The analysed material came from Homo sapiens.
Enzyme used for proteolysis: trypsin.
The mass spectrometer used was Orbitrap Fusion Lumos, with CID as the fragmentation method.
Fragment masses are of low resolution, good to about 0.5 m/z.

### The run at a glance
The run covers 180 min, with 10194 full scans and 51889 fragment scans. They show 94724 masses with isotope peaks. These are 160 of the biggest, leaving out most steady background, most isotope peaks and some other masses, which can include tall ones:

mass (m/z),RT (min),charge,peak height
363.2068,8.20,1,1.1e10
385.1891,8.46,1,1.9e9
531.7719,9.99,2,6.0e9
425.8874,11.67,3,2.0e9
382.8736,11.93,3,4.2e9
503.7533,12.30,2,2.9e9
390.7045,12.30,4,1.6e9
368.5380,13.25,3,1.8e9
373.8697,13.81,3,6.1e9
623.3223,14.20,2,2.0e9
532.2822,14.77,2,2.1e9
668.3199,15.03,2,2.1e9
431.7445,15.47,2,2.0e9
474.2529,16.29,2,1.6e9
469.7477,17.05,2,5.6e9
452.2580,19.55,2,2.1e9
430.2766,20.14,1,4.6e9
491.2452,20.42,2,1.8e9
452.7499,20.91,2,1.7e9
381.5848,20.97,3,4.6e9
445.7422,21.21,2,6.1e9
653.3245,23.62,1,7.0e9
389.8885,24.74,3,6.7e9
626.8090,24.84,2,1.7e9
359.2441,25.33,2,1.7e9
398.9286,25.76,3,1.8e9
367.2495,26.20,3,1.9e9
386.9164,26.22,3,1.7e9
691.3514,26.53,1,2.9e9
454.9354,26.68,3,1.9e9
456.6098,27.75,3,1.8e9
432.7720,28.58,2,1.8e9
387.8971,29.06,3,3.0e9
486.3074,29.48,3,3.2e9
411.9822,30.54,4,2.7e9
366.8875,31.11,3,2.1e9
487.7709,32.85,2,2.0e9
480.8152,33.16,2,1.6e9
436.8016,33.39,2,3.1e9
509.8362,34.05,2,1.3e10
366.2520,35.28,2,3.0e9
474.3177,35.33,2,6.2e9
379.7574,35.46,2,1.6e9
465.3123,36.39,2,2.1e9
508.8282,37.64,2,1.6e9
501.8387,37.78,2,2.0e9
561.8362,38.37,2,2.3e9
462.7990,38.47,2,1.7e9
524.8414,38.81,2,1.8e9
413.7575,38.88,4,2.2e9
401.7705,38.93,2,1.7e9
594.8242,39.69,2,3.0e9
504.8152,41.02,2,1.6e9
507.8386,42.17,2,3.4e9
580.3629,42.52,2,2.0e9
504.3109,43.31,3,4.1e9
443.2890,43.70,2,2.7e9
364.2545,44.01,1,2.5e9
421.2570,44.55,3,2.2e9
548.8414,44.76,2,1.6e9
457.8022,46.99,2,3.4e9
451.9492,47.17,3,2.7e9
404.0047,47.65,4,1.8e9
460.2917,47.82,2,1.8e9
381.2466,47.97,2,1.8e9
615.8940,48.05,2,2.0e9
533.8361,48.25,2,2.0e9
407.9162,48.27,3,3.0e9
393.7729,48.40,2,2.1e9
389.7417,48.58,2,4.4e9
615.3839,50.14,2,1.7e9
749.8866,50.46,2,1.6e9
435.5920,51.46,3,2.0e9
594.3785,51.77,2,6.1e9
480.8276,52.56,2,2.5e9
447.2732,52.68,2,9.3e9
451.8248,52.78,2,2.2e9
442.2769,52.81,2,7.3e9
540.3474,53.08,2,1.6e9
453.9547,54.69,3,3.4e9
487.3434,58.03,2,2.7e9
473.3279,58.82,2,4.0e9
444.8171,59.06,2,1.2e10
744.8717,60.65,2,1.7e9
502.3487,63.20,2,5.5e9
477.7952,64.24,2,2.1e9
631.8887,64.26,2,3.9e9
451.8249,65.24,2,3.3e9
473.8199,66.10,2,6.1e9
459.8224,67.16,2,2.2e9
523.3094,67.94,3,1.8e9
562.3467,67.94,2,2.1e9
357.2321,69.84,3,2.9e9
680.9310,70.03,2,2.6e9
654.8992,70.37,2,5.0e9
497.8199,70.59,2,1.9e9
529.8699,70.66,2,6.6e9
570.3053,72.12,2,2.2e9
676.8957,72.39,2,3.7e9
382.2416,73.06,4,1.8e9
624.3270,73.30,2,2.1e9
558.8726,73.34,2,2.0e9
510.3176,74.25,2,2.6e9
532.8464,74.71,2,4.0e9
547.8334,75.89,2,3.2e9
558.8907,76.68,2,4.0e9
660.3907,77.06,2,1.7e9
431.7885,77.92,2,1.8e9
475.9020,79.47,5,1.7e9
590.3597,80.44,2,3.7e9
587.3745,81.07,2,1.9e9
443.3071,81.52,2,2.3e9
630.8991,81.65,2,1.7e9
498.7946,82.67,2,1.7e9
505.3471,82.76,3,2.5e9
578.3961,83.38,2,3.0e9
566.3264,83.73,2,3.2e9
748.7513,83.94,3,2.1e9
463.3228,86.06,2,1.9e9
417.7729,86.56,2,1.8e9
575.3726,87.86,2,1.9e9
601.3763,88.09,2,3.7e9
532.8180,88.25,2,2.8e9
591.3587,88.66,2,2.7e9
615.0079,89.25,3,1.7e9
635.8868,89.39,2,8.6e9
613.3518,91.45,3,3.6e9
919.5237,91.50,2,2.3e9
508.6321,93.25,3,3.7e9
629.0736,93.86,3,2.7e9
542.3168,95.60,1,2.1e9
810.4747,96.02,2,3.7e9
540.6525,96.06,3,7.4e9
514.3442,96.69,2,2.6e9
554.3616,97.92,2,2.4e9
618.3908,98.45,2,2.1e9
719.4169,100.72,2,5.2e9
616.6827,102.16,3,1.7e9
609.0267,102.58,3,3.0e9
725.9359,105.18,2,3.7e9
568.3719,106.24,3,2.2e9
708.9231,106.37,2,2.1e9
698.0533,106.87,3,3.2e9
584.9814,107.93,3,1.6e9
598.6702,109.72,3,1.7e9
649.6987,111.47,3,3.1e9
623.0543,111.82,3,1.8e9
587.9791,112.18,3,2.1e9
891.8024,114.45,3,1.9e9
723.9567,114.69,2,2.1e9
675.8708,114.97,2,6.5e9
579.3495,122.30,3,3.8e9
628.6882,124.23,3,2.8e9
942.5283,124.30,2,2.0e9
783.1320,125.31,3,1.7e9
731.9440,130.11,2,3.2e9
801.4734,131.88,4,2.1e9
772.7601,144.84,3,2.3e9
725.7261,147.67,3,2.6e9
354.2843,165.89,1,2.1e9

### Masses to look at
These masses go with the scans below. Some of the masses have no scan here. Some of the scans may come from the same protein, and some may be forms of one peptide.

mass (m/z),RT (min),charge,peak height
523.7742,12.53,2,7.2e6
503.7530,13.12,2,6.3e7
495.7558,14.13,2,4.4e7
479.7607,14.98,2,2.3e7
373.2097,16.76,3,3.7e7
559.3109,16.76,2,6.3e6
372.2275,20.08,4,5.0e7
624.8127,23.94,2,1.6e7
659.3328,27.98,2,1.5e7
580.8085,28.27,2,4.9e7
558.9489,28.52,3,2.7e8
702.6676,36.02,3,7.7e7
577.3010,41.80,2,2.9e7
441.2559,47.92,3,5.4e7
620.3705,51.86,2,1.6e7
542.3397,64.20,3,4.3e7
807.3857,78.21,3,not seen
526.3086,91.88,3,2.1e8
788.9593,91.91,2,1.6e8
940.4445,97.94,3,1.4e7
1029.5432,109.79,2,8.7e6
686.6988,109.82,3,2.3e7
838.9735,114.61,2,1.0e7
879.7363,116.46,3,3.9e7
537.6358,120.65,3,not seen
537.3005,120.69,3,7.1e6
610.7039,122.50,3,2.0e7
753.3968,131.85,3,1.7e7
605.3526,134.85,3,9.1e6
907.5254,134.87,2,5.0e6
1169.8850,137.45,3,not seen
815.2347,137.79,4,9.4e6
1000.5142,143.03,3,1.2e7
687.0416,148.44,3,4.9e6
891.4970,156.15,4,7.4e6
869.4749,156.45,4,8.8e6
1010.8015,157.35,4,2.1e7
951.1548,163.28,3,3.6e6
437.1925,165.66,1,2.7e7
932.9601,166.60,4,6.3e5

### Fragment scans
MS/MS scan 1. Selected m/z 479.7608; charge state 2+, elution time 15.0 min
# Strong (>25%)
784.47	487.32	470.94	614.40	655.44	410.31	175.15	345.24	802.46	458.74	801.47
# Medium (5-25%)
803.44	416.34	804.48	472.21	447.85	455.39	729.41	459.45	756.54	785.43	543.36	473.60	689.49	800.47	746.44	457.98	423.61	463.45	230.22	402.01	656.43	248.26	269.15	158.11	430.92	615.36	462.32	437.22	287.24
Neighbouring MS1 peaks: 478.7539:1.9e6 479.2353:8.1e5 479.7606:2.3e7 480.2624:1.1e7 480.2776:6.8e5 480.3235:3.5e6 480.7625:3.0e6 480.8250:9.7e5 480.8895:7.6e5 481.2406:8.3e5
Sequence: (tmt)-DAAPAER, very high
Protein: Putative transmembrane protein INAFM2 (INAFM2, P0DMQ5)
Annotated peaks: y1-NH3 158.11 | y1 175.15 | y2-NH3 287.24 | b1 345.24 | b2 416.34 | a3 459.45 | parent-H2O^2+ 470.94 | y4 472.21 | b3 487.32 | y5 543.36 | y6 614.40 | y6 isotope 615.36 | b5 655.44 | b5 isotope 656.43 | b6 784.47 | b6 isotope 785.43

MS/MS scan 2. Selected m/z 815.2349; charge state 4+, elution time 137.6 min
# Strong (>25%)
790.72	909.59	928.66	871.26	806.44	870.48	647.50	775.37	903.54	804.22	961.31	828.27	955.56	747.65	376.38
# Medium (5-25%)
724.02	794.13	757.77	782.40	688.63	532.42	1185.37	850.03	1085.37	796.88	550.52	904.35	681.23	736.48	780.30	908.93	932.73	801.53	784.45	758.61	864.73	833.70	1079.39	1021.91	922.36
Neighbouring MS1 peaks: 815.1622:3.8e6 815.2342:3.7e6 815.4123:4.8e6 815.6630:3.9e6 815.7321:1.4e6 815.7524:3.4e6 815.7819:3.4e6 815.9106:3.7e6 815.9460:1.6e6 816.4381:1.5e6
Sequence: unassigned

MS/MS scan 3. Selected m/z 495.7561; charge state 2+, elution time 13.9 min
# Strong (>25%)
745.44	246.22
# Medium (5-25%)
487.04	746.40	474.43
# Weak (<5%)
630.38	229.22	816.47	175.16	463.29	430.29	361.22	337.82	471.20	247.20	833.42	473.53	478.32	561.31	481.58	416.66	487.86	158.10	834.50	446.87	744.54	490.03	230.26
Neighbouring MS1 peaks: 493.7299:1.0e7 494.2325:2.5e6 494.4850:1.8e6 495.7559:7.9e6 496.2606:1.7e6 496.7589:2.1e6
Sequence: (tmt)-AEAEDAR, very high
Protein: C-Jun-amino-terminal kinase-interacting protein 4 (SPAG9, O60271) (or a close relative)
Annotated peaks: y1 175.16 | y2-NH3 229.22 | y2 246.22 | y3 361.22 | b2 430.29 | parent-H2O^2+ 487.04 | b4 630.38 | b5 745.44 | b5 isotope 746.40 | b6 816.47

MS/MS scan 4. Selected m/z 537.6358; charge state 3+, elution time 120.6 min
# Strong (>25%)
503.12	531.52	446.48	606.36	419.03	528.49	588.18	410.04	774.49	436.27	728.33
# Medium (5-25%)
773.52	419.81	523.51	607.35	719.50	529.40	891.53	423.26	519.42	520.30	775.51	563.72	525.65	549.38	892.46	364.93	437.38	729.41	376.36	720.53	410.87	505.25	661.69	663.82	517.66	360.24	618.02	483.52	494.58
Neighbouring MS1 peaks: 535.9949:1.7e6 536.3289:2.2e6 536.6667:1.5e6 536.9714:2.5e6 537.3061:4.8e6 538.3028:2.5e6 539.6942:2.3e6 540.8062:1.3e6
Sequence: (tmt)-QEQLYLGLFNR isolated at M+1, high
Protein: SWI/SNF-related matrix-associated actin-dependent regulator of chromatin subfamily A containing DEAD/H box 1 (SMARCAD1, Q9H4L7)
Annotated peaks: y6^2+ 360.24 | y3 436.27 | y3 isotope 437.38 | b5^2+ 446.48 | b6^2+ 503.12 | y4 549.38 | b8^2+ 588.18 | y5 606.36 | y5 isotope 607.35 | y10-H2O^2+ 618.02 | b9^2+ 661.69 | y6 719.50 | y6 isotope 720.53 | b4 728.33 | b4 isotope 729.41 | b5 891.53 | b5 isotope 892.46

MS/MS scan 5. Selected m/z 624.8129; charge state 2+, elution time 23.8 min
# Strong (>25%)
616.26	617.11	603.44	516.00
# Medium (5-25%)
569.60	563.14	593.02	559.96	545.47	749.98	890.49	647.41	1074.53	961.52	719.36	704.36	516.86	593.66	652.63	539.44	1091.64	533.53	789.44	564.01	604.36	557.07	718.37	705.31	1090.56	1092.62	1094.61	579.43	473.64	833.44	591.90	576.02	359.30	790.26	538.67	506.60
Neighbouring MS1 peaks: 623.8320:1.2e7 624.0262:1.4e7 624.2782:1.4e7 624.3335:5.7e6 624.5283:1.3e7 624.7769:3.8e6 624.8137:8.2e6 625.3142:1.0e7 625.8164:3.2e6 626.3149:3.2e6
Sequence: (tmt)-EGEC(cam)QQLR, very high
Protein: FYVE and coiled-coil domain-containing protein 1 (FYCO1, Q9BQS8)
Annotated peaks: b1 359.30 | b3 545.47 | parent-H2O^2+ 616.26 | y5 704.36 | y7 890.49 | b6 961.52 | b7 1074.53

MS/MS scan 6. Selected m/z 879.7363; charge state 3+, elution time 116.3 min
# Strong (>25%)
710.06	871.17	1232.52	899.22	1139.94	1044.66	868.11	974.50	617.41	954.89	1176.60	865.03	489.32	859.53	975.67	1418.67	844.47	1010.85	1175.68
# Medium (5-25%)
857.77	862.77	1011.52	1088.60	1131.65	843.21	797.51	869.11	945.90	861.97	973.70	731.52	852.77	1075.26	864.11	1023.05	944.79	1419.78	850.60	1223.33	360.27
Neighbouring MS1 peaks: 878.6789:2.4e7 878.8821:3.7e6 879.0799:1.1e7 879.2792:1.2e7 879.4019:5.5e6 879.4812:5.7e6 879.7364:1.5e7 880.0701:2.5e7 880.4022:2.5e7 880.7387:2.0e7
Sequence: (tmt)-ETVGDLEAMNEMNDELQENAR, very high
Protein: Dynactin subunit 1 (DCTN1, Q14203)
Annotated peaks: y3 360.27 | y4 489.32 | y5 617.41 | b11^2+ 710.06 | b5 731.52 | y13^2+ 797.51 | b6 844.47 | y7 859.53 | b15^2+ 954.89 | b7 973.70 | y8 974.50 | y8 isotope 975.67 | b8 1044.66 | b17^2+ 1075.26 | y9 1088.60 | b18^2+ or y20^2+ 1139.94 | b9 1175.68 | b20-H2O^2+ 1223.33 | b20^2+ 1232.52 | b11 1418.67 | b11 isotope 1419.78

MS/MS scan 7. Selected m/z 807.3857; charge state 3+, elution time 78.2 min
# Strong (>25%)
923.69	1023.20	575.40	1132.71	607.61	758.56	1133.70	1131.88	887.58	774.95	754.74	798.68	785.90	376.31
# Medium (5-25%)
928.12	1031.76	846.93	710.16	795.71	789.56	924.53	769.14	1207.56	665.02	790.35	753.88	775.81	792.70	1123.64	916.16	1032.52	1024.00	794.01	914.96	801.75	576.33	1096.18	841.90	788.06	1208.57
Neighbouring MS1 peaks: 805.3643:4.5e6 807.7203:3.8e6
Sequence: (tmt)-ETDYPAGEDLSESGQVDK(tmt), carrying a sodium ion in place of a proton (+21.982 Da) at an undetermined site, very low
Protein: C-Jun-amino-terminal kinase-interacting protein 4 (SPAG9, O60271), if the peptide is right
Annotated peaks: y1 376.31 | b3 575.40 | b3 isotope 576.33 | y9^2+ 607.61 | y10^2+ 665.02 | parent-H2O^3+ 801.75 | y14^2+ 841.90 | b15^2+ 916.16 | y15^2+ 923.69 | b17^2+ 1023.20 | y17^2+ 1031.76 | b9 1207.56 | b9 isotope 1208.57

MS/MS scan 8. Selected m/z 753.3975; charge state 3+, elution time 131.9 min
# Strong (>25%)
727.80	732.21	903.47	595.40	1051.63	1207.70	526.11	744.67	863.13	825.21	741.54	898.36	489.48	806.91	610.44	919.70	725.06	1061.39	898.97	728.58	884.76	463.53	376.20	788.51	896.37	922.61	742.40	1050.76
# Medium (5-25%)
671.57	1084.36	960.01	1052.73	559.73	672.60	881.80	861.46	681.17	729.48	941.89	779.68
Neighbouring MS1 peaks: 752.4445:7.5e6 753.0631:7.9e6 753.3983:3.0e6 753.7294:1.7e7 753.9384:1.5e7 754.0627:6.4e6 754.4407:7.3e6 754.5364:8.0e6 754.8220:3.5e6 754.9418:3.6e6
Sequence: (tmt)-LVDFEAMTAPGSEAFSK(tmt), high
Protein: Tetratricopeptide repeat protein 13 (TTC13, Q8NBP0)
Annotated peaks: y1 376.20 | y2 463.53 | y8^2+ 526.11 | b9-H2O^2+ 595.40 | y3 610.44 | b12^2+ 725.06 | b14^2+ 825.21 | b15^2+ 898.36 | b16^2+ 941.89 | y8 1051.63 | y8 isotope 1052.73 | b9 1207.70

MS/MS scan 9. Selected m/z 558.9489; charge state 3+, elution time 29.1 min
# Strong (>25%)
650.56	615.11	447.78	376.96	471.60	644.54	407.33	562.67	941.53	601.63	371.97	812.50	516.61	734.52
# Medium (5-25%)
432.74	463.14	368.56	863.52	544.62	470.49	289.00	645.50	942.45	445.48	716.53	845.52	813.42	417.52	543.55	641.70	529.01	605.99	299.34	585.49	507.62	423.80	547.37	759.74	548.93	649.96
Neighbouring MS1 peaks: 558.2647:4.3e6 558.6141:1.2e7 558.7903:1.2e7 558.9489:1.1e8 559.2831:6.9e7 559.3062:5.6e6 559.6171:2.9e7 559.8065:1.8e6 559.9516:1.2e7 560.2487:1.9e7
Sequence: (tmt)-EGNNPAEN(deam)GDAK(tmt), moderate
Protein: Non-histone chromosomal protein HMG-17 (HMGN2, P05204), if the peptide is right
Annotated peaks: b7^2+ 471.60 | y8^2+ 516.61 | b8^2+ 529.01 | b10-H2O^2+ 605.99 | b10^2+ 615.11 | b4 644.54 | b4 isotope 645.50 | y11-H2O^2+ 649.96 | b11^2+ 650.56 | y5-H2O 716.53 | y5 734.52 | b6 812.50 | b6 isotope 813.42 | y6-H2O 845.52 | y6 863.52 | b7 941.53 | b7 isotope 942.45

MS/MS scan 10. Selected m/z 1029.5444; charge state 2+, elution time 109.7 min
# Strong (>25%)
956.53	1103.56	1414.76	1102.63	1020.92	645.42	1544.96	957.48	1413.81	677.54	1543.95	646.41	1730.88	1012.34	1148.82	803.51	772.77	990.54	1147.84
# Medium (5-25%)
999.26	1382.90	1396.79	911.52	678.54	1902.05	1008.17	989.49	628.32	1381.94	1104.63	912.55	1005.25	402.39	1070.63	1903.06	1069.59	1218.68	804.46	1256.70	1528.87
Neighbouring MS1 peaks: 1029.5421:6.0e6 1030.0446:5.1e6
Sequence: (tmt)-VTTNPVDLWSAPSSQAR, high
Protein: NPC intracellular cholesterol transporter 1 (NPC1, O15118)
Annotated peaks: a2 402.39 | y6-NH3 or b4-NH3 628.32 | y6 or b4 645.42 | y8 803.51 | y8 isotope 804.46 | b7 956.53 | b7 isotope 957.48 | y9 989.49 | parent-H2O^2+ 1020.92 | b8 1069.59 | y10 1102.63 | b11-NH3 1396.79 | y13 1413.81

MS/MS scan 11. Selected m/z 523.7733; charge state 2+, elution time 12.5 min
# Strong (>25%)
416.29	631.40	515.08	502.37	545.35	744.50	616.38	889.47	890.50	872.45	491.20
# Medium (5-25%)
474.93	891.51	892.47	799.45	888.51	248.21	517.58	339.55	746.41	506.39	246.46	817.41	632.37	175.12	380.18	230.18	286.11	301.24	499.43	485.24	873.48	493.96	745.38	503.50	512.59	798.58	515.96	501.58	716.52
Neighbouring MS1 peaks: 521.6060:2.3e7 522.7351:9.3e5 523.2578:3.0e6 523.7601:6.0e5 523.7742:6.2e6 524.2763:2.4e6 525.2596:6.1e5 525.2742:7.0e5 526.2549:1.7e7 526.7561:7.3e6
Sequence: (tmt)-ADEAQQR, very high
Protein: FYVE and coiled-coil domain-containing protein 1 (FYCO1, Q9BQS8)
Annotated peaks: y1 175.12 | b1 301.24 | b2 416.29 | y4-NH3 485.24 | y4 502.37 | y4 isotope 503.50 | parent-H2O^2+ 515.08 | b3 545.35 | b4 616.38 | y5 631.40 | y5 isotope 632.37 | a5 716.52 | b5 744.50 | b5 isotope 745.38 | y6 746.41 | b6 872.45 | b6 isotope 873.48

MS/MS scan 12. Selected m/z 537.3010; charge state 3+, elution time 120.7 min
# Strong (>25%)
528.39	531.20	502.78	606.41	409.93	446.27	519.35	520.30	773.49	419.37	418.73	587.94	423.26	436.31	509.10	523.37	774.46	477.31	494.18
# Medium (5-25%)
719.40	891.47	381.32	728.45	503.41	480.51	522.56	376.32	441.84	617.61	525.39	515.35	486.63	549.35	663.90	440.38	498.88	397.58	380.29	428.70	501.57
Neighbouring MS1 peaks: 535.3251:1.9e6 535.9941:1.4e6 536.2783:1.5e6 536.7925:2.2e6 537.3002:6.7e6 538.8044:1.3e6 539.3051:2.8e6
Sequence: (tmt)-QEQLYLGLFNR, very high
Protein: SWI/SNF-related matrix-associated actin-dependent regulator of chromatin subfamily A containing DEAD/H box 1 (SMARCAD1, Q9H4L7)
Annotated peaks: y3 436.31 | y7^2+ 441.84 | b5^2+ 446.27 | b6^2+ 502.78 | b7-H2O^2+ 522.56 | y4 549.35 | b8^2+ 587.94 | y5 606.41 | y6 719.40 | b4 728.45 | b5 891.47

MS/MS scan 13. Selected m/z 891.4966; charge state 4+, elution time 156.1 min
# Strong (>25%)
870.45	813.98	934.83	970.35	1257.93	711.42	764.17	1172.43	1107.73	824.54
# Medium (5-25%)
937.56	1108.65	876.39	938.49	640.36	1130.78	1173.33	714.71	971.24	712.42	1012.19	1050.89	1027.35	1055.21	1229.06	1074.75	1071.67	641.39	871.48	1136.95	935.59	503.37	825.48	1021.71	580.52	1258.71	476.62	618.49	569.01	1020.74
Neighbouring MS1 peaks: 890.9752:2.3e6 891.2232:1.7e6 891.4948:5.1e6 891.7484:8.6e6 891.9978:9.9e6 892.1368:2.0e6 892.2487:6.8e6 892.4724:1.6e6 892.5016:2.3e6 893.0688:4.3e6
Sequence: (tmt)-IAAPSGSAADK(tmt)VVIEAC(cam)DELGIILAHTNLR, very high
Protein: Bifunctional purine biosynthesis protein ATIC (ATIC, P31939)
Annotated peaks: y4 503.37 | y5 640.36 | y6 711.42 | y6 isotope 712.42 | b11^2+ 714.71 | b12^2+ 764.17 | b13^2+ 813.98 | y7 824.54 | y7 isotope 825.48 | y21^3+ or b14^2+ 870.45 | b15^2+ 934.83 | y8 937.56 | b16^2+ 970.35 | y10 1107.73 | y10 isotope 1108.65 | b19^2+ 1172.43

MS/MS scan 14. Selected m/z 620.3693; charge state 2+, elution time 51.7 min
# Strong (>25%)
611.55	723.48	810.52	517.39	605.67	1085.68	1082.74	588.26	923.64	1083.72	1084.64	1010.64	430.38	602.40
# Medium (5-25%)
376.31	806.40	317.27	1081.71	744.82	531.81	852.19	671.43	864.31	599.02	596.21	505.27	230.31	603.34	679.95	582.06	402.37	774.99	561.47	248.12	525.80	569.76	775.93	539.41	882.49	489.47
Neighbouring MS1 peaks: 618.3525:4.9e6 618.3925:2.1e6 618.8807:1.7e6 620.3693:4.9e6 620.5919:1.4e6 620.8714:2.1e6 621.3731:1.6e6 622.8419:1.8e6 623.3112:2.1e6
Sequence: (tmt)-SISPSYK(tmt), moderate
Protein: Tetratricopeptide repeat protein 13 (TTC13, Q8NBP0), if the peptide is right
Annotated peaks: b1 317.27 | y1 376.31 | a2 402.37 | b2 430.38 | a3 489.47 | b3 517.39 | y2 539.41 | parent-H2O^2+ 611.55 | y4 723.48 | y5 810.52 | y6 923.64

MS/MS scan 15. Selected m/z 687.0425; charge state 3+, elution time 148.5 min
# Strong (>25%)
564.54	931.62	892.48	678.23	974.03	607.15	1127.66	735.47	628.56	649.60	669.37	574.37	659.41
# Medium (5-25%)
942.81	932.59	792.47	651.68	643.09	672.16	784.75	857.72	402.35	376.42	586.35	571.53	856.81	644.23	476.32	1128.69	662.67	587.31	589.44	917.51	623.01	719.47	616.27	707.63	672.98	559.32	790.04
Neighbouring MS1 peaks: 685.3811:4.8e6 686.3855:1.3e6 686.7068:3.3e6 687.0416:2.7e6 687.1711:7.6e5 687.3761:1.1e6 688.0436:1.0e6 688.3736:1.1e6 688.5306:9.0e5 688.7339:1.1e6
Sequence: (tmt)-LESMLQPLAQELEATR isolated at M+1, high
Protein: FYVE and coiled-coil domain-containing protein 1 (FYCO1, Q9BQS8)
Annotated peaks: y4 476.32 | b3 559.32 | y10^2+ 564.54 | b8^2+ 571.53 | y5 589.44 | b9^2+ 607.15 | y11^2+ 628.56 | b11^2+ 735.47 | b13^2+ 856.81 | y8 917.51 | b6 931.62 | b6 isotope 932.59 | b15^2+ 942.81 | y10 1127.66 | y10 isotope 1128.69

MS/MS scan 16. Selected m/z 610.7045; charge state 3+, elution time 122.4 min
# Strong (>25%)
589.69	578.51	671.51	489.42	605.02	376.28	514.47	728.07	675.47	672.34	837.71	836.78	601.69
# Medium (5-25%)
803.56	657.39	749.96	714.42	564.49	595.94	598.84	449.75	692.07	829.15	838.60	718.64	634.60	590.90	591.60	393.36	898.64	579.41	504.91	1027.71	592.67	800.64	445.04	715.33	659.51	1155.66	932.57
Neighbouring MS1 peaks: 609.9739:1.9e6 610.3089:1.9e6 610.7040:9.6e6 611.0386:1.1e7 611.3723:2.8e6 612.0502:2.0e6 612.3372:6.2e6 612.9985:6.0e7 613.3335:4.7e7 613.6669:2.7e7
Sequence: (tmt)-RGTAGLLEQWLK(tmt), very high
Protein: Abasic site processing protein HMCES (HMCES, Q96FZ2)
Annotated peaks: y1 376.28 | b6^2+ 393.36 | b7^2+ 449.75 | y2 489.42 | b8^2+ 514.47 | b9^2+ 578.51 | parent-H2O^3+ 605.02 | y3-H2O 657.39 | b10^2+ 671.51 | y3 675.47 | b11^2+ 728.07 | y4 803.56 | b7 898.64 | y5 932.57 | b8 1027.71 | b9 1155.66

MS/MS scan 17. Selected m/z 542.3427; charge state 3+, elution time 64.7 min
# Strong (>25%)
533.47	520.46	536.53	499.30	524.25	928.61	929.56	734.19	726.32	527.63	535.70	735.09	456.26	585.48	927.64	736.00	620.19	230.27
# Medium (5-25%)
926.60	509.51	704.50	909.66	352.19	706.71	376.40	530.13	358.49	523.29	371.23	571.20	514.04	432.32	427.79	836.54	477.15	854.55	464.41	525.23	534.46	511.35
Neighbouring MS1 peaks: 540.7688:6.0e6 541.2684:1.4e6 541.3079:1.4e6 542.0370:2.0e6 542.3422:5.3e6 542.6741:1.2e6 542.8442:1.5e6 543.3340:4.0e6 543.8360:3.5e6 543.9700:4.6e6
Sequence: (tmt)-K(tmt)EPIQPSVLR, low or (tmt)-LIPDPRNLTK(tmt), very low
Protein: Synaptotagmin-17 (SYT17, Q9BSW7), if the peptide is right
Annotated peaks, assuming the first: y4-H2O 456.26 | b5^2+ 527.63 | parent-H2O^3+ 536.53 | y5 571.20 | b7^2+ 620.19 | b9^2+ 726.32 | y8 or b4-NH3 909.66 | b4 926.60

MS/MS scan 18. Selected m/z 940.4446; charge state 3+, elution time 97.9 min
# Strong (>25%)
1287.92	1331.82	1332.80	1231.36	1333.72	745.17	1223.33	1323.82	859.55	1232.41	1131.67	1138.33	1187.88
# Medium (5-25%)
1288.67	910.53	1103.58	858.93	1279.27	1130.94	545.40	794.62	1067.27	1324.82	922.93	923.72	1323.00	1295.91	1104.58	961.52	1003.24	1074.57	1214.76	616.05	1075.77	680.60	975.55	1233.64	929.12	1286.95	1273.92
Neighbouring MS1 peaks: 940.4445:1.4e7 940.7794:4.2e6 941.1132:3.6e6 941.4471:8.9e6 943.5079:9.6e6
Compared with scan 5, this peptide measures about 1570.70 Da heavier. Shared peaks include that scan's b3, b6 and b7.
Sequence: (tmt)-EGEC(cam)QQLREEVEQC(cam)QQLAEAR, very high
Protein: FYVE and coiled-coil domain-containing protein 1 (FYCO1, Q9BQS8)
Annotated peaks: b3 545.40 | b8^2+ 616.05 | b9^2+ 680.60 | b10^2+ 745.17 | b11^2+ 794.62 | b12^2+ 858.93 | b13^2+ 922.93 | b6 961.52 | y8 975.55 | b14^2+ 1003.24 | b15^2+ 1067.27 | b7 1074.57 | y9 1103.58 | y9 isotope 1104.58 | b16^2+ 1130.94 | y18^2+ 1138.33 | b17^2+ 1187.88 | b18^2+ 1223.33 | y20^2+ 1231.36 | b19^2+ 1287.92 | y11 1331.82 | y11 isotope 1332.80

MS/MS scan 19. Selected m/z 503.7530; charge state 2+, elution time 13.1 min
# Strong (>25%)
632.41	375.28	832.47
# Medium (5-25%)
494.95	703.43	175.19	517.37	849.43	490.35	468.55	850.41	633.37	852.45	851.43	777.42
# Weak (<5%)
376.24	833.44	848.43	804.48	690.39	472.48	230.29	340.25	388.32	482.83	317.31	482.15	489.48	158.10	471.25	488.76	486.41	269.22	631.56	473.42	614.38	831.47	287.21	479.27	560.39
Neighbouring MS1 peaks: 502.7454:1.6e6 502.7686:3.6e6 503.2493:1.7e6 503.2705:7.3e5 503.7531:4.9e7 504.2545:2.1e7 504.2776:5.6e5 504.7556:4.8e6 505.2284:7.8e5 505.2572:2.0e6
Sequence: (tmt)-SAEDAER, very high
Protein: Protein DDI1 homolog 2 (DDI2, Q5TDH0) (or a close relative)
Annotated peaks: y1-NH3 158.10 | y1 175.19 | b1 317.31 | y3 375.28 | y3 isotope 376.24 | b2 388.32 | a3 489.48 | y4 490.35 | parent-H2O^2+ 494.95 | b3 517.37 | b4-H2O 614.38 | b4 632.41 | b4 isotope 633.37 | y6 690.39 | b5 703.43 | a6 804.48 | b6 832.47 | b6 isotope 833.44

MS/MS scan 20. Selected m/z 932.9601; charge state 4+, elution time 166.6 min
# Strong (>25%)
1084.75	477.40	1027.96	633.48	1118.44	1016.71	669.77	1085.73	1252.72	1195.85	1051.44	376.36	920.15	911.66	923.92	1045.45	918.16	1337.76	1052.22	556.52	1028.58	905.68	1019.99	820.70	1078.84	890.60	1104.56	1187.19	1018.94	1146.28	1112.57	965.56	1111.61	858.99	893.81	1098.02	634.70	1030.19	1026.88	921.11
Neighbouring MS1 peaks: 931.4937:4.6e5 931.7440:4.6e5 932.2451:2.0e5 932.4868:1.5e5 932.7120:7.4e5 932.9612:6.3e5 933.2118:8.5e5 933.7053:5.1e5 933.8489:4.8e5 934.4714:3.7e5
Sequence: no reliable match

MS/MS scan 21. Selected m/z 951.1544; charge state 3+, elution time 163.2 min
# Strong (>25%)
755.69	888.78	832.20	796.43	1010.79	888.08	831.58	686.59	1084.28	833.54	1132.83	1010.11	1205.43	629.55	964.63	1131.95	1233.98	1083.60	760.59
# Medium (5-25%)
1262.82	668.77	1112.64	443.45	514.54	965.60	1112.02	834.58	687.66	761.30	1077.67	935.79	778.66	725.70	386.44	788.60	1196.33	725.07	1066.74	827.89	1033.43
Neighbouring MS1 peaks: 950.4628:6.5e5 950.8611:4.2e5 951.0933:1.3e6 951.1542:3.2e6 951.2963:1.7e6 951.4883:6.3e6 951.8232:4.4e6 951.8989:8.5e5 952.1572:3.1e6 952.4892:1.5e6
Sequence: (tmt)-LIESTSTMDGAIAAALLMFGDAGGGPR, high
Protein: SWI/SNF-related matrix-associated actin-dependent regulator of chromatin subfamily A containing DEAD/H box 1 (SMARCAD1, Q9H4L7)
Annotated peaks: y4 386.44 | y5 443.45 | y6 514.54 | y7 629.55 | y8 686.59 | y8 isotope 687.66 | b12^2+ 725.07 | b5-H2O 755.69 | b13^2+ 760.59 | b15^2+ 831.58 | y9 833.54 | y9 isotope 834.58 | b16^2+ 888.08 | b17-H2O^2+ 935.79 | y10 964.63 | y10 isotope 965.60 | b18^2+ 1010.11 | y11 1077.67 | b19^2+ 1083.60 | b22-H2O^2+ 1196.33 | b22^2+ 1205.43 | b23^2+ 1233.98

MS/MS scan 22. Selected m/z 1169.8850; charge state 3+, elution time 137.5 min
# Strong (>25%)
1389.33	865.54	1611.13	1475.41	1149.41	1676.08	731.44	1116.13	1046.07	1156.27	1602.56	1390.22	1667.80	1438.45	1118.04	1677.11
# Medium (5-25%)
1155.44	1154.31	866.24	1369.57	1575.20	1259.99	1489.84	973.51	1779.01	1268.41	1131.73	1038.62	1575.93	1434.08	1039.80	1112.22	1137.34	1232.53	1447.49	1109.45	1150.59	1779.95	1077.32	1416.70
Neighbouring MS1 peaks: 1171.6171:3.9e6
Sequence: (tmt)-ETVGDLEAMNEMNDELQENARETELELR, high
Protein: Dynactin subunit 1 (DCTN1, Q14203)
Annotated peaks: b5 731.44 | y14^2+ 865.54 | b7 973.51 | y20^2+ or b20^2+ 1232.53 | y21^2+ 1268.41 | y23^2+ 1389.33 | y25^2+ 1475.41 | b24^2+ 1489.84 | y27^2+ 1575.20 | b26^2+ 1611.13 | b14 1779.01 | b14 isotope 1779.95

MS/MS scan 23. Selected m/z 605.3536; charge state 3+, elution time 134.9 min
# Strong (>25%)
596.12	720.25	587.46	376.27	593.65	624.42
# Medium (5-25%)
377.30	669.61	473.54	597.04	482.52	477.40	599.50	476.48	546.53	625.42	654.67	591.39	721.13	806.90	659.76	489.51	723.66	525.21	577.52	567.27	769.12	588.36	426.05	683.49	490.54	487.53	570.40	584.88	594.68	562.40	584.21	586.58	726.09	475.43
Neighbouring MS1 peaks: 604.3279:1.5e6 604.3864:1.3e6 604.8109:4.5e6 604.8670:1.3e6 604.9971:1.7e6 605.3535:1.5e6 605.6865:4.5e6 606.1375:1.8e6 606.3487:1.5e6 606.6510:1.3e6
Sequence: (tmt)-SLDGFTIQVFTK(tmt), very high
Protein: 2'-5'-oligoadenylate synthase 2 (OAS2, P29728)
Annotated peaks: y1 376.27 | y2 477.40 | b7^2+ 482.52 | b8^2+ 546.53 | b9^2+ 596.12 | parent-H2O^3+ 599.50 | y3 624.42 | y3 isotope 625.42 | b10^2+ 669.61 | b11^2+ 720.25 | y4 723.66

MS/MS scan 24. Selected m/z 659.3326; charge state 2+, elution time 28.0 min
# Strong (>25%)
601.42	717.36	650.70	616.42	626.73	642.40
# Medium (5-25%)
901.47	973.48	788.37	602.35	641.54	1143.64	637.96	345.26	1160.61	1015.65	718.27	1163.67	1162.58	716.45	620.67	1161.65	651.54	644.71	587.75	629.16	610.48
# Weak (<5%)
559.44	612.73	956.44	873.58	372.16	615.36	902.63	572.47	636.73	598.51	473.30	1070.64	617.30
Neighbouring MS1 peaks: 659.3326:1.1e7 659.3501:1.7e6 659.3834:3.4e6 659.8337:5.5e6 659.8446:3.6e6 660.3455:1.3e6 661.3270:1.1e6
Sequence: (tmt)-DQEDALNQR, very high
Protein: Terminal uridylyltransferase 7 (TUT7, Q5VYS8)
Annotated peaks: b1 345.26 | b2 473.30 | y5 601.42 | b3 602.35 | parent-H2O^2+ 650.70 | y6 716.45 | b4 717.36 | b4 isotope 718.27 | b5 788.37 | a6 873.58 | b6 901.47 | b6 isotope 902.63 | y8-NH3 956.44 | y8 973.48 | b7 1015.65 | b8 1143.64

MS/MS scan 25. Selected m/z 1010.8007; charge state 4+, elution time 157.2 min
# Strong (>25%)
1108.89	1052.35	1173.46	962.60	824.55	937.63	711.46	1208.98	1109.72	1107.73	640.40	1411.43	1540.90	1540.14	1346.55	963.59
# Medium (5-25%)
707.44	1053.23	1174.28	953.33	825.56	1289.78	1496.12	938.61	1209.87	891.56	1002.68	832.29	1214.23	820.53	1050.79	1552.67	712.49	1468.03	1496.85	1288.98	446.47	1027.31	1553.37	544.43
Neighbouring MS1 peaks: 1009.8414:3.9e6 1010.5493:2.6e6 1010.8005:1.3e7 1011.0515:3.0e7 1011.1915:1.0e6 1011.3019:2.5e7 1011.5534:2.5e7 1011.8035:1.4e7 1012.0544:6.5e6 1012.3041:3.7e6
Compared with scan 13, the neutral mass is about 477.22 Da heavier. The peaks in common include scan 13's y5, y6, y7, y8 and y10. Moved by the same mass, divided by the ion's charge: scan 13's b11^2+ to 953.33 (b16^2+ here), b12^2+ to 1002.68 (b17^2+ here), b13^2+ to 1052.35 (b18^2+ here), b15^2+ to 1173.46 (b20^2+ here), b16^2+ to 1208.98 (b21^2+ here).
Sequence: (tmt)-SGVAYIAAPSGSAADK(tmt)VVIEAC(cam)DELGIILAHTNLR, very high
Protein: Bifunctional purine biosynthesis protein ATIC (ATIC, P31939)
Annotated peaks: b7^2+ 446.47 | b4 544.43 | y5 640.40 | b5 707.44 | y6 711.46 | y6 isotope 712.49 | b6 820.53 | y7 824.55 | y7 isotope 825.56 | b7 891.56 | y8 937.63 | y8 isotope 938.61 | b16^2+ 953.33 | b8 962.60 | b8 isotope 963.59 | b17^2+ 1002.68 | y27^3+ 1027.31 | y9 1050.79 | b18^2+ 1052.35 | y10 1107.73 | b19^2+ 1108.89 | b20^2+ 1173.46 | b21^2+ 1208.98 | b22^2+ 1288.98 | b34^3+ 1289.78 | b23^2+ 1346.55 | b26^2+ 1496.12 | y27^2+ 1540.14 | b27^2+ 1552.67

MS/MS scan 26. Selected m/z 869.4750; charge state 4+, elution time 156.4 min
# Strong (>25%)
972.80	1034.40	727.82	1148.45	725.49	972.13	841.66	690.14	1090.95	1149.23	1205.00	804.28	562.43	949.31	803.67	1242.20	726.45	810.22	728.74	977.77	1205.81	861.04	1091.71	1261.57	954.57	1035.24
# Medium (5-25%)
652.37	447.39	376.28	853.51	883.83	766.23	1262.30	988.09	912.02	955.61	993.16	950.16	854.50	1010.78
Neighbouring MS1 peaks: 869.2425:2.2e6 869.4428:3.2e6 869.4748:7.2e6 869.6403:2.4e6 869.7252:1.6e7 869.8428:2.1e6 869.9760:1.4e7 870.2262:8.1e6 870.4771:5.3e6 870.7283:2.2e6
Sequence: (tmt)-SAEGAPQK(tmt)EVYFMGLIDILTQYDAK(tmt), very high
Protein: Phosphatidylinositol 5-phosphate 4-kinase type-2 gamma (PIP4K2C, Q8TBX8)
Annotated peaks: y1 376.28 | y2 447.39 | y3 562.43 | y4 725.49 | y4 isotope 726.45 | b11^2+ 810.22 | y5 853.51 | y5 isotope 854.50 | b12^2+ 883.83 | y19^3+ 912.02 | b13^2+ 949.31 | y6 954.57 | y6 isotope 955.61 | b14^2+ 977.77 | y15^2+ 1010.78 | b15^2+ 1034.40 | b16^2+ 1090.95 | b17^2+ 1148.45 | b18^2+ 1205.00 | b19^2+ 1261.57

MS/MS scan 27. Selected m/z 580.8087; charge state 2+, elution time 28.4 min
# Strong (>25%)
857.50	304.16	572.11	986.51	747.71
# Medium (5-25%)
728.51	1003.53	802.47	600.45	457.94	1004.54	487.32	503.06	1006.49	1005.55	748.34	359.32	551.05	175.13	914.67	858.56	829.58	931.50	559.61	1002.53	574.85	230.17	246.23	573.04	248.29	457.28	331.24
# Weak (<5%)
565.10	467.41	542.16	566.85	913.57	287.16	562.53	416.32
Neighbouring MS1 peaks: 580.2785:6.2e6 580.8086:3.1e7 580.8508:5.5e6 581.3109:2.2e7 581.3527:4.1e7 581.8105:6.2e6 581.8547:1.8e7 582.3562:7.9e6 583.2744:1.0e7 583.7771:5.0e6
Sequence: (tmt)-EGALQEER, very high
Protein: FYVE and coiled-coil domain-containing protein 1 (FYCO1, Q9BQS8)
Annotated peaks: y1 175.13 | y2-NH3 287.16 | y2 304.16 | a1 331.24 | b1 359.32 | b2 416.32 | b3 487.32 | parent-H2O^2+ 572.11 | b4 600.45 | b5 728.51 | y7 802.47 | b6 857.50 | b6 isotope 858.56 | b7 986.51

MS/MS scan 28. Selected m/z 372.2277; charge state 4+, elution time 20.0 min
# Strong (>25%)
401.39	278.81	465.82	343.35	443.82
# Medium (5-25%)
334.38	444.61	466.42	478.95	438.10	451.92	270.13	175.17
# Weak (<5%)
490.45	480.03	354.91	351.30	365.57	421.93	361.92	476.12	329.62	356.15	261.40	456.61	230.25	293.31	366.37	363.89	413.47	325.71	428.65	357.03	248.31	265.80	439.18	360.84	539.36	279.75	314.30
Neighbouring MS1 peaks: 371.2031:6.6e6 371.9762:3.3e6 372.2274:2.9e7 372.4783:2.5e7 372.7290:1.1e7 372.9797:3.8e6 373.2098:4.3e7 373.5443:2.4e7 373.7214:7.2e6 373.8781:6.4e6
Sequence: (tmt)-VK(tmt)DEPQRR, very high
Protein: Non-histone chromosomal protein HMG-17 (HMGN2, P05204) (or a close relative)
Annotated peaks: y1 175.17 | y4^2+ 278.81 | y5-H2O^2+ 334.38 | y5^2+ 343.35 | b7^3+ 438.10 | b4^2+ 465.82

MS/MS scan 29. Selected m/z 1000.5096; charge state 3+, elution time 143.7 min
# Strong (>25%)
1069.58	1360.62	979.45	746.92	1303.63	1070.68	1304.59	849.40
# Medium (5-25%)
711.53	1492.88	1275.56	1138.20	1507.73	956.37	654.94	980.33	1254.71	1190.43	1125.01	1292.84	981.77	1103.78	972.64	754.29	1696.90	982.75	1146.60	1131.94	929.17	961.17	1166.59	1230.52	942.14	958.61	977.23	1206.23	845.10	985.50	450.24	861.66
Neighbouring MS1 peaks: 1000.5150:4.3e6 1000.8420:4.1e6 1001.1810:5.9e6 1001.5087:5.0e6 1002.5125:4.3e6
Sequence: (tmt)-MPGTDAPGIPAALAFGPQVSDTLLDC(cam)R, high
Protein: Dynactin subunit 1 (DCTN1, Q14203)
Annotated peaks: y3 450.24 | b12^2+ 654.94 | b13^2+ 711.53 | b14^2+ 746.92 | y13^2+ 754.29 | b16^2+ 849.40 | b8 956.37 | y8 979.45 | y8 isotope 980.33 | b9 1069.58 | b9 isotope 1070.68 | b10 1166.59 | b24^2+ 1275.56 | y11 1303.63 | y11 isotope 1304.59 | y12 1360.62 | b14 1492.88 | y13 1507.73 | b16 1696.90

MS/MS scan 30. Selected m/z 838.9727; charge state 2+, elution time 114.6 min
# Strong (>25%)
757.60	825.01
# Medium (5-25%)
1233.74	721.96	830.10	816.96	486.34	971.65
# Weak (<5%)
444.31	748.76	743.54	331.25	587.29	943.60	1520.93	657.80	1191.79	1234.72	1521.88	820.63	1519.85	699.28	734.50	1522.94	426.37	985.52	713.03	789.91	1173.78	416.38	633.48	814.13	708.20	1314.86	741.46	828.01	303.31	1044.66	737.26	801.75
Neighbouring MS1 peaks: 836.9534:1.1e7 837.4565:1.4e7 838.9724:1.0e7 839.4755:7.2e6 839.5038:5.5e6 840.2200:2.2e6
Sequence: (tmt)-TLPSVSETFPTLR, very high
Protein: Tetratricopeptide repeat protein 13 (TTC13, Q8NBP0)
Annotated peaks: a1 303.31 | b1 331.25 | a2 416.38 | b2-H2O 426.37 | b2 444.31 | y4 486.34 | y5 633.48 | y6 734.50 | parent-H2O^2+ 830.10 | b7 943.60 | b8 1044.66 | b9-H2O 1173.78 | b9 1191.79 | y11 1233.74 | y11 isotope 1234.72

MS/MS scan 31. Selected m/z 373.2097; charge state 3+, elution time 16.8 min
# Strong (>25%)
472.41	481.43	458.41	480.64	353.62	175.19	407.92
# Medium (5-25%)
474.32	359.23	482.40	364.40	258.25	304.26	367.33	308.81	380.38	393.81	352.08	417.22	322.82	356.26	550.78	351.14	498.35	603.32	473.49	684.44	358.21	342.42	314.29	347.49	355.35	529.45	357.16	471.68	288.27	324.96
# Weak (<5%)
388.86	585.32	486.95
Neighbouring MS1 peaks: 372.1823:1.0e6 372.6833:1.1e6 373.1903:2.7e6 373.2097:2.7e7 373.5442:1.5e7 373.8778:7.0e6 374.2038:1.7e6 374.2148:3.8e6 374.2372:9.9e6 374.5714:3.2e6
Sequence: (tmt)-EREGLER, very high
Protein: FYVE and coiled-coil domain-containing protein 1 (FYCO1, Q9BQS8)
Annotated peaks: y1 175.19 | b2^2+ 258.25 | y2 304.26 | b3^2+ 322.82 | b4^2+ 351.14 | b1 359.23 | parent-H2O^3+ 367.33 | y6^2+ 380.38 | b5^2+ 407.92 | y3 417.22 | b6^2+ 472.41 | y4 474.32 | b2-NH3 498.35 | y5-H2O 585.32 | y5 603.32 | b4-NH3 684.44

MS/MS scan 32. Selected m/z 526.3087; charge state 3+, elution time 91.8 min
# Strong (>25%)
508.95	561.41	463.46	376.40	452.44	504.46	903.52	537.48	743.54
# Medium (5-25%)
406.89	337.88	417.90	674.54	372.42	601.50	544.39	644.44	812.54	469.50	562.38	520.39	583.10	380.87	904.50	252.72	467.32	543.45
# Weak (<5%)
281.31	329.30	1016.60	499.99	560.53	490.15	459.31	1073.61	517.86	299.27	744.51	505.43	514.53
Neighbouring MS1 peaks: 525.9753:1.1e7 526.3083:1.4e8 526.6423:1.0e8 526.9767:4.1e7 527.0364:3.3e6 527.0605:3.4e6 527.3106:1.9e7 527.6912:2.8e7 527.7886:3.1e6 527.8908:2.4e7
Sequence: (tmt)-TLAEVC(cam)LGQK(tmt), very high
Protein: Desmoglein-2 (DSG2, Q14126)
Annotated peaks: y2^2+ 252.72 | y3^2+ 281.31 | y4^2+ 337.88 | b5^2+ 372.42 | y1 376.40 | y5^2+ 417.90 | b6^2+ 452.44 | y6^2+ 467.32 | b7-H2O^2+ 499.99 | y2 504.46 | y2 isotope 505.43 | b7^2+ 508.95 | parent-H2O^3+ 520.39 | b8^2+ 537.48 | y3-H2O 543.45 | y3-NH3 544.39 | y3 561.41 | y3 isotope 562.38 | b9^2+ 601.50 | b4 644.44 | y4 674.54 | b5 743.54 | b5 isotope 744.51 | b6 903.52 | b6 isotope 904.50 | b7 1016.60 | b8 1073.61

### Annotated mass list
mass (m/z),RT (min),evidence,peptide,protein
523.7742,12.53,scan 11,(tmt)-ADEAQQR,FYCO1
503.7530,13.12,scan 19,(tmt)-SAEDAER,DDI2 (or a close relative)
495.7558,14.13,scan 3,(tmt)-AEAEDAR,SPAG9 (or a close relative)
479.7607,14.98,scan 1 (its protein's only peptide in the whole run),(tmt)-DAAPAER,INAFM2 (rests on one peptide)
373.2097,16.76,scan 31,(tmt)-EREGLER,FYCO1
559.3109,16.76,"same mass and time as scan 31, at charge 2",(tmt)-EREGLER,FYCO1
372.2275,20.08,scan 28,(tmt)-VK(tmt)DEPQRR,HMGN2 (or a close relative)
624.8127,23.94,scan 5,(tmt)-EGEC(cam)QQLR,FYCO1
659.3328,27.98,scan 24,(tmt)-DQEDALNQR,TUT7
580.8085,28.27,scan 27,(tmt)-EGALQEER,FYCO1
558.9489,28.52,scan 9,(tmt)-EGNNPAEN(deam)GDAK(tmt) (uncertain),"HMGN2, if the peptide is right"
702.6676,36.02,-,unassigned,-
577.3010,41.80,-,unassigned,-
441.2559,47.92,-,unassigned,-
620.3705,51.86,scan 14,(tmt)-SISPSYK(tmt) (uncertain),"TTC13, if the peptide is right"
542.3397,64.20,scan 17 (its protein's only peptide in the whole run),(tmt)-K(tmt)EPIQPSVLR (uncertain),"SYT17, if the peptide is right (rests on one peptide)"
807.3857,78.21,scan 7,(tmt)-ETDYPAGEDLSESGQVDK(tmt) with a sodium ion in place of a proton (+21.982 Da) (unlocalised) (only a guess),"SPAG9, if the peptide is right"
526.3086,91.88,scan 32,(tmt)-TLAEVC(cam)LGQK(tmt),DSG2
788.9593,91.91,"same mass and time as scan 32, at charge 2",(tmt)-TLAEVC(cam)LGQK(tmt),DSG2
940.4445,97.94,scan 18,(tmt)-EGEC(cam)QQLREEVEQC(cam)QQLAEAR,FYCO1
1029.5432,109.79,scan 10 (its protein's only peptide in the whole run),(tmt)-VTTNPVDLWSAPSSQAR,NPC1 (rests on one peptide)
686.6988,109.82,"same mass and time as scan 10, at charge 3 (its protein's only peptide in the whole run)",(tmt)-VTTNPVDLWSAPSSQAR,NPC1 (rests on one peptide)
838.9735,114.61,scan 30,(tmt)-TLPSVSETFPTLR,TTC13
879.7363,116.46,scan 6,(tmt)-ETVGDLEAMNEMNDELQENAR,DCTN1
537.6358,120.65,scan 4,(tmt)-QEQLYLGLFNR isolated at M+1,SMARCAD1
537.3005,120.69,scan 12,(tmt)-QEQLYLGLFNR,SMARCAD1
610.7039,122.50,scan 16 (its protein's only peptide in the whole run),(tmt)-RGTAGLLEQWLK(tmt),HMCES (rests on one peptide)
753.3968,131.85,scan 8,(tmt)-LVDFEAMTAPGSEAFSK(tmt),TTC13
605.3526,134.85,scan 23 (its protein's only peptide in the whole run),(tmt)-SLDGFTIQVFTK(tmt),OAS2 (rests on one peptide)
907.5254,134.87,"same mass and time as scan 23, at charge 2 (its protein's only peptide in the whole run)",(tmt)-SLDGFTIQVFTK(tmt),OAS2 (rests on one peptide)
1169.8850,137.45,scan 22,(tmt)-ETVGDLEAMNEMNDELQENARETELELR,DCTN1
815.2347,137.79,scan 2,unassigned,-
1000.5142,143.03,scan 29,(tmt)-MPGTDAPGIPAALAFGPQVSDTLLDC(cam)R,DCTN1
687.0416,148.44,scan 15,(tmt)-LESMLQPLAQELEATR isolated at M+1,FYCO1
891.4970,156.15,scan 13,(tmt)-IAAPSGSAADK(tmt)VVIEAC(cam)DELGIILAHTNLR,ATIC
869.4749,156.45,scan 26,(tmt)-SAEGAPQK(tmt)EVYFMGLIDILTQYDAK(tmt),PIP4K2C
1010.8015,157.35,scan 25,(tmt)-SGVAYIAAPSGSAADK(tmt)VVIEAC(cam)DELGIILAHTNLR,ATIC
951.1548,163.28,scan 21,(tmt)-LIESTSTMDGAIAAALLMFGDAGGGPR,SMARCAD1
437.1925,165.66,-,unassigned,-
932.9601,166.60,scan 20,unassigned,-

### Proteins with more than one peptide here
- Scans 4, 12 and 21: 2 peptides of SWI/SNF-related matrix-associated actin-dependent regulator of chromatin subfamily A containing DEAD/H box 1 (SMARCAD1, Q9H4L7). These scans cover residues 180-206 and 747-757 of its 1026 residues.
- Scans 5, 11, 15, 18, 27 and 31: 6 peptides of FYVE and coiled-coil domain-containing protein 1 (FYCO1, Q9BQS8). These scans cover residues 340-355, 706-726, 852-866 and 943-949 of its 1478 residues.
- Scans 6, 22 and 29: 3 peptides of Dynactin subunit 1 (DCTN1, Q14203). These scans cover residues 459-486 and 805-831 of its 1278 residues.
- Scans 8 and 30: 2 peptides of Tetratricopeptide repeat protein 13 (TTC13, Q8NBP0). These scans cover residues 797-813 and 830-842 of its 860 residues. Scan 14 may belong here too.
- Scans 13 and 25: 2 peptides of Bifunctional purine biosynthesis protein ATIC (ATIC, P31939). These scans cover residues 554-588 of its 592 residues.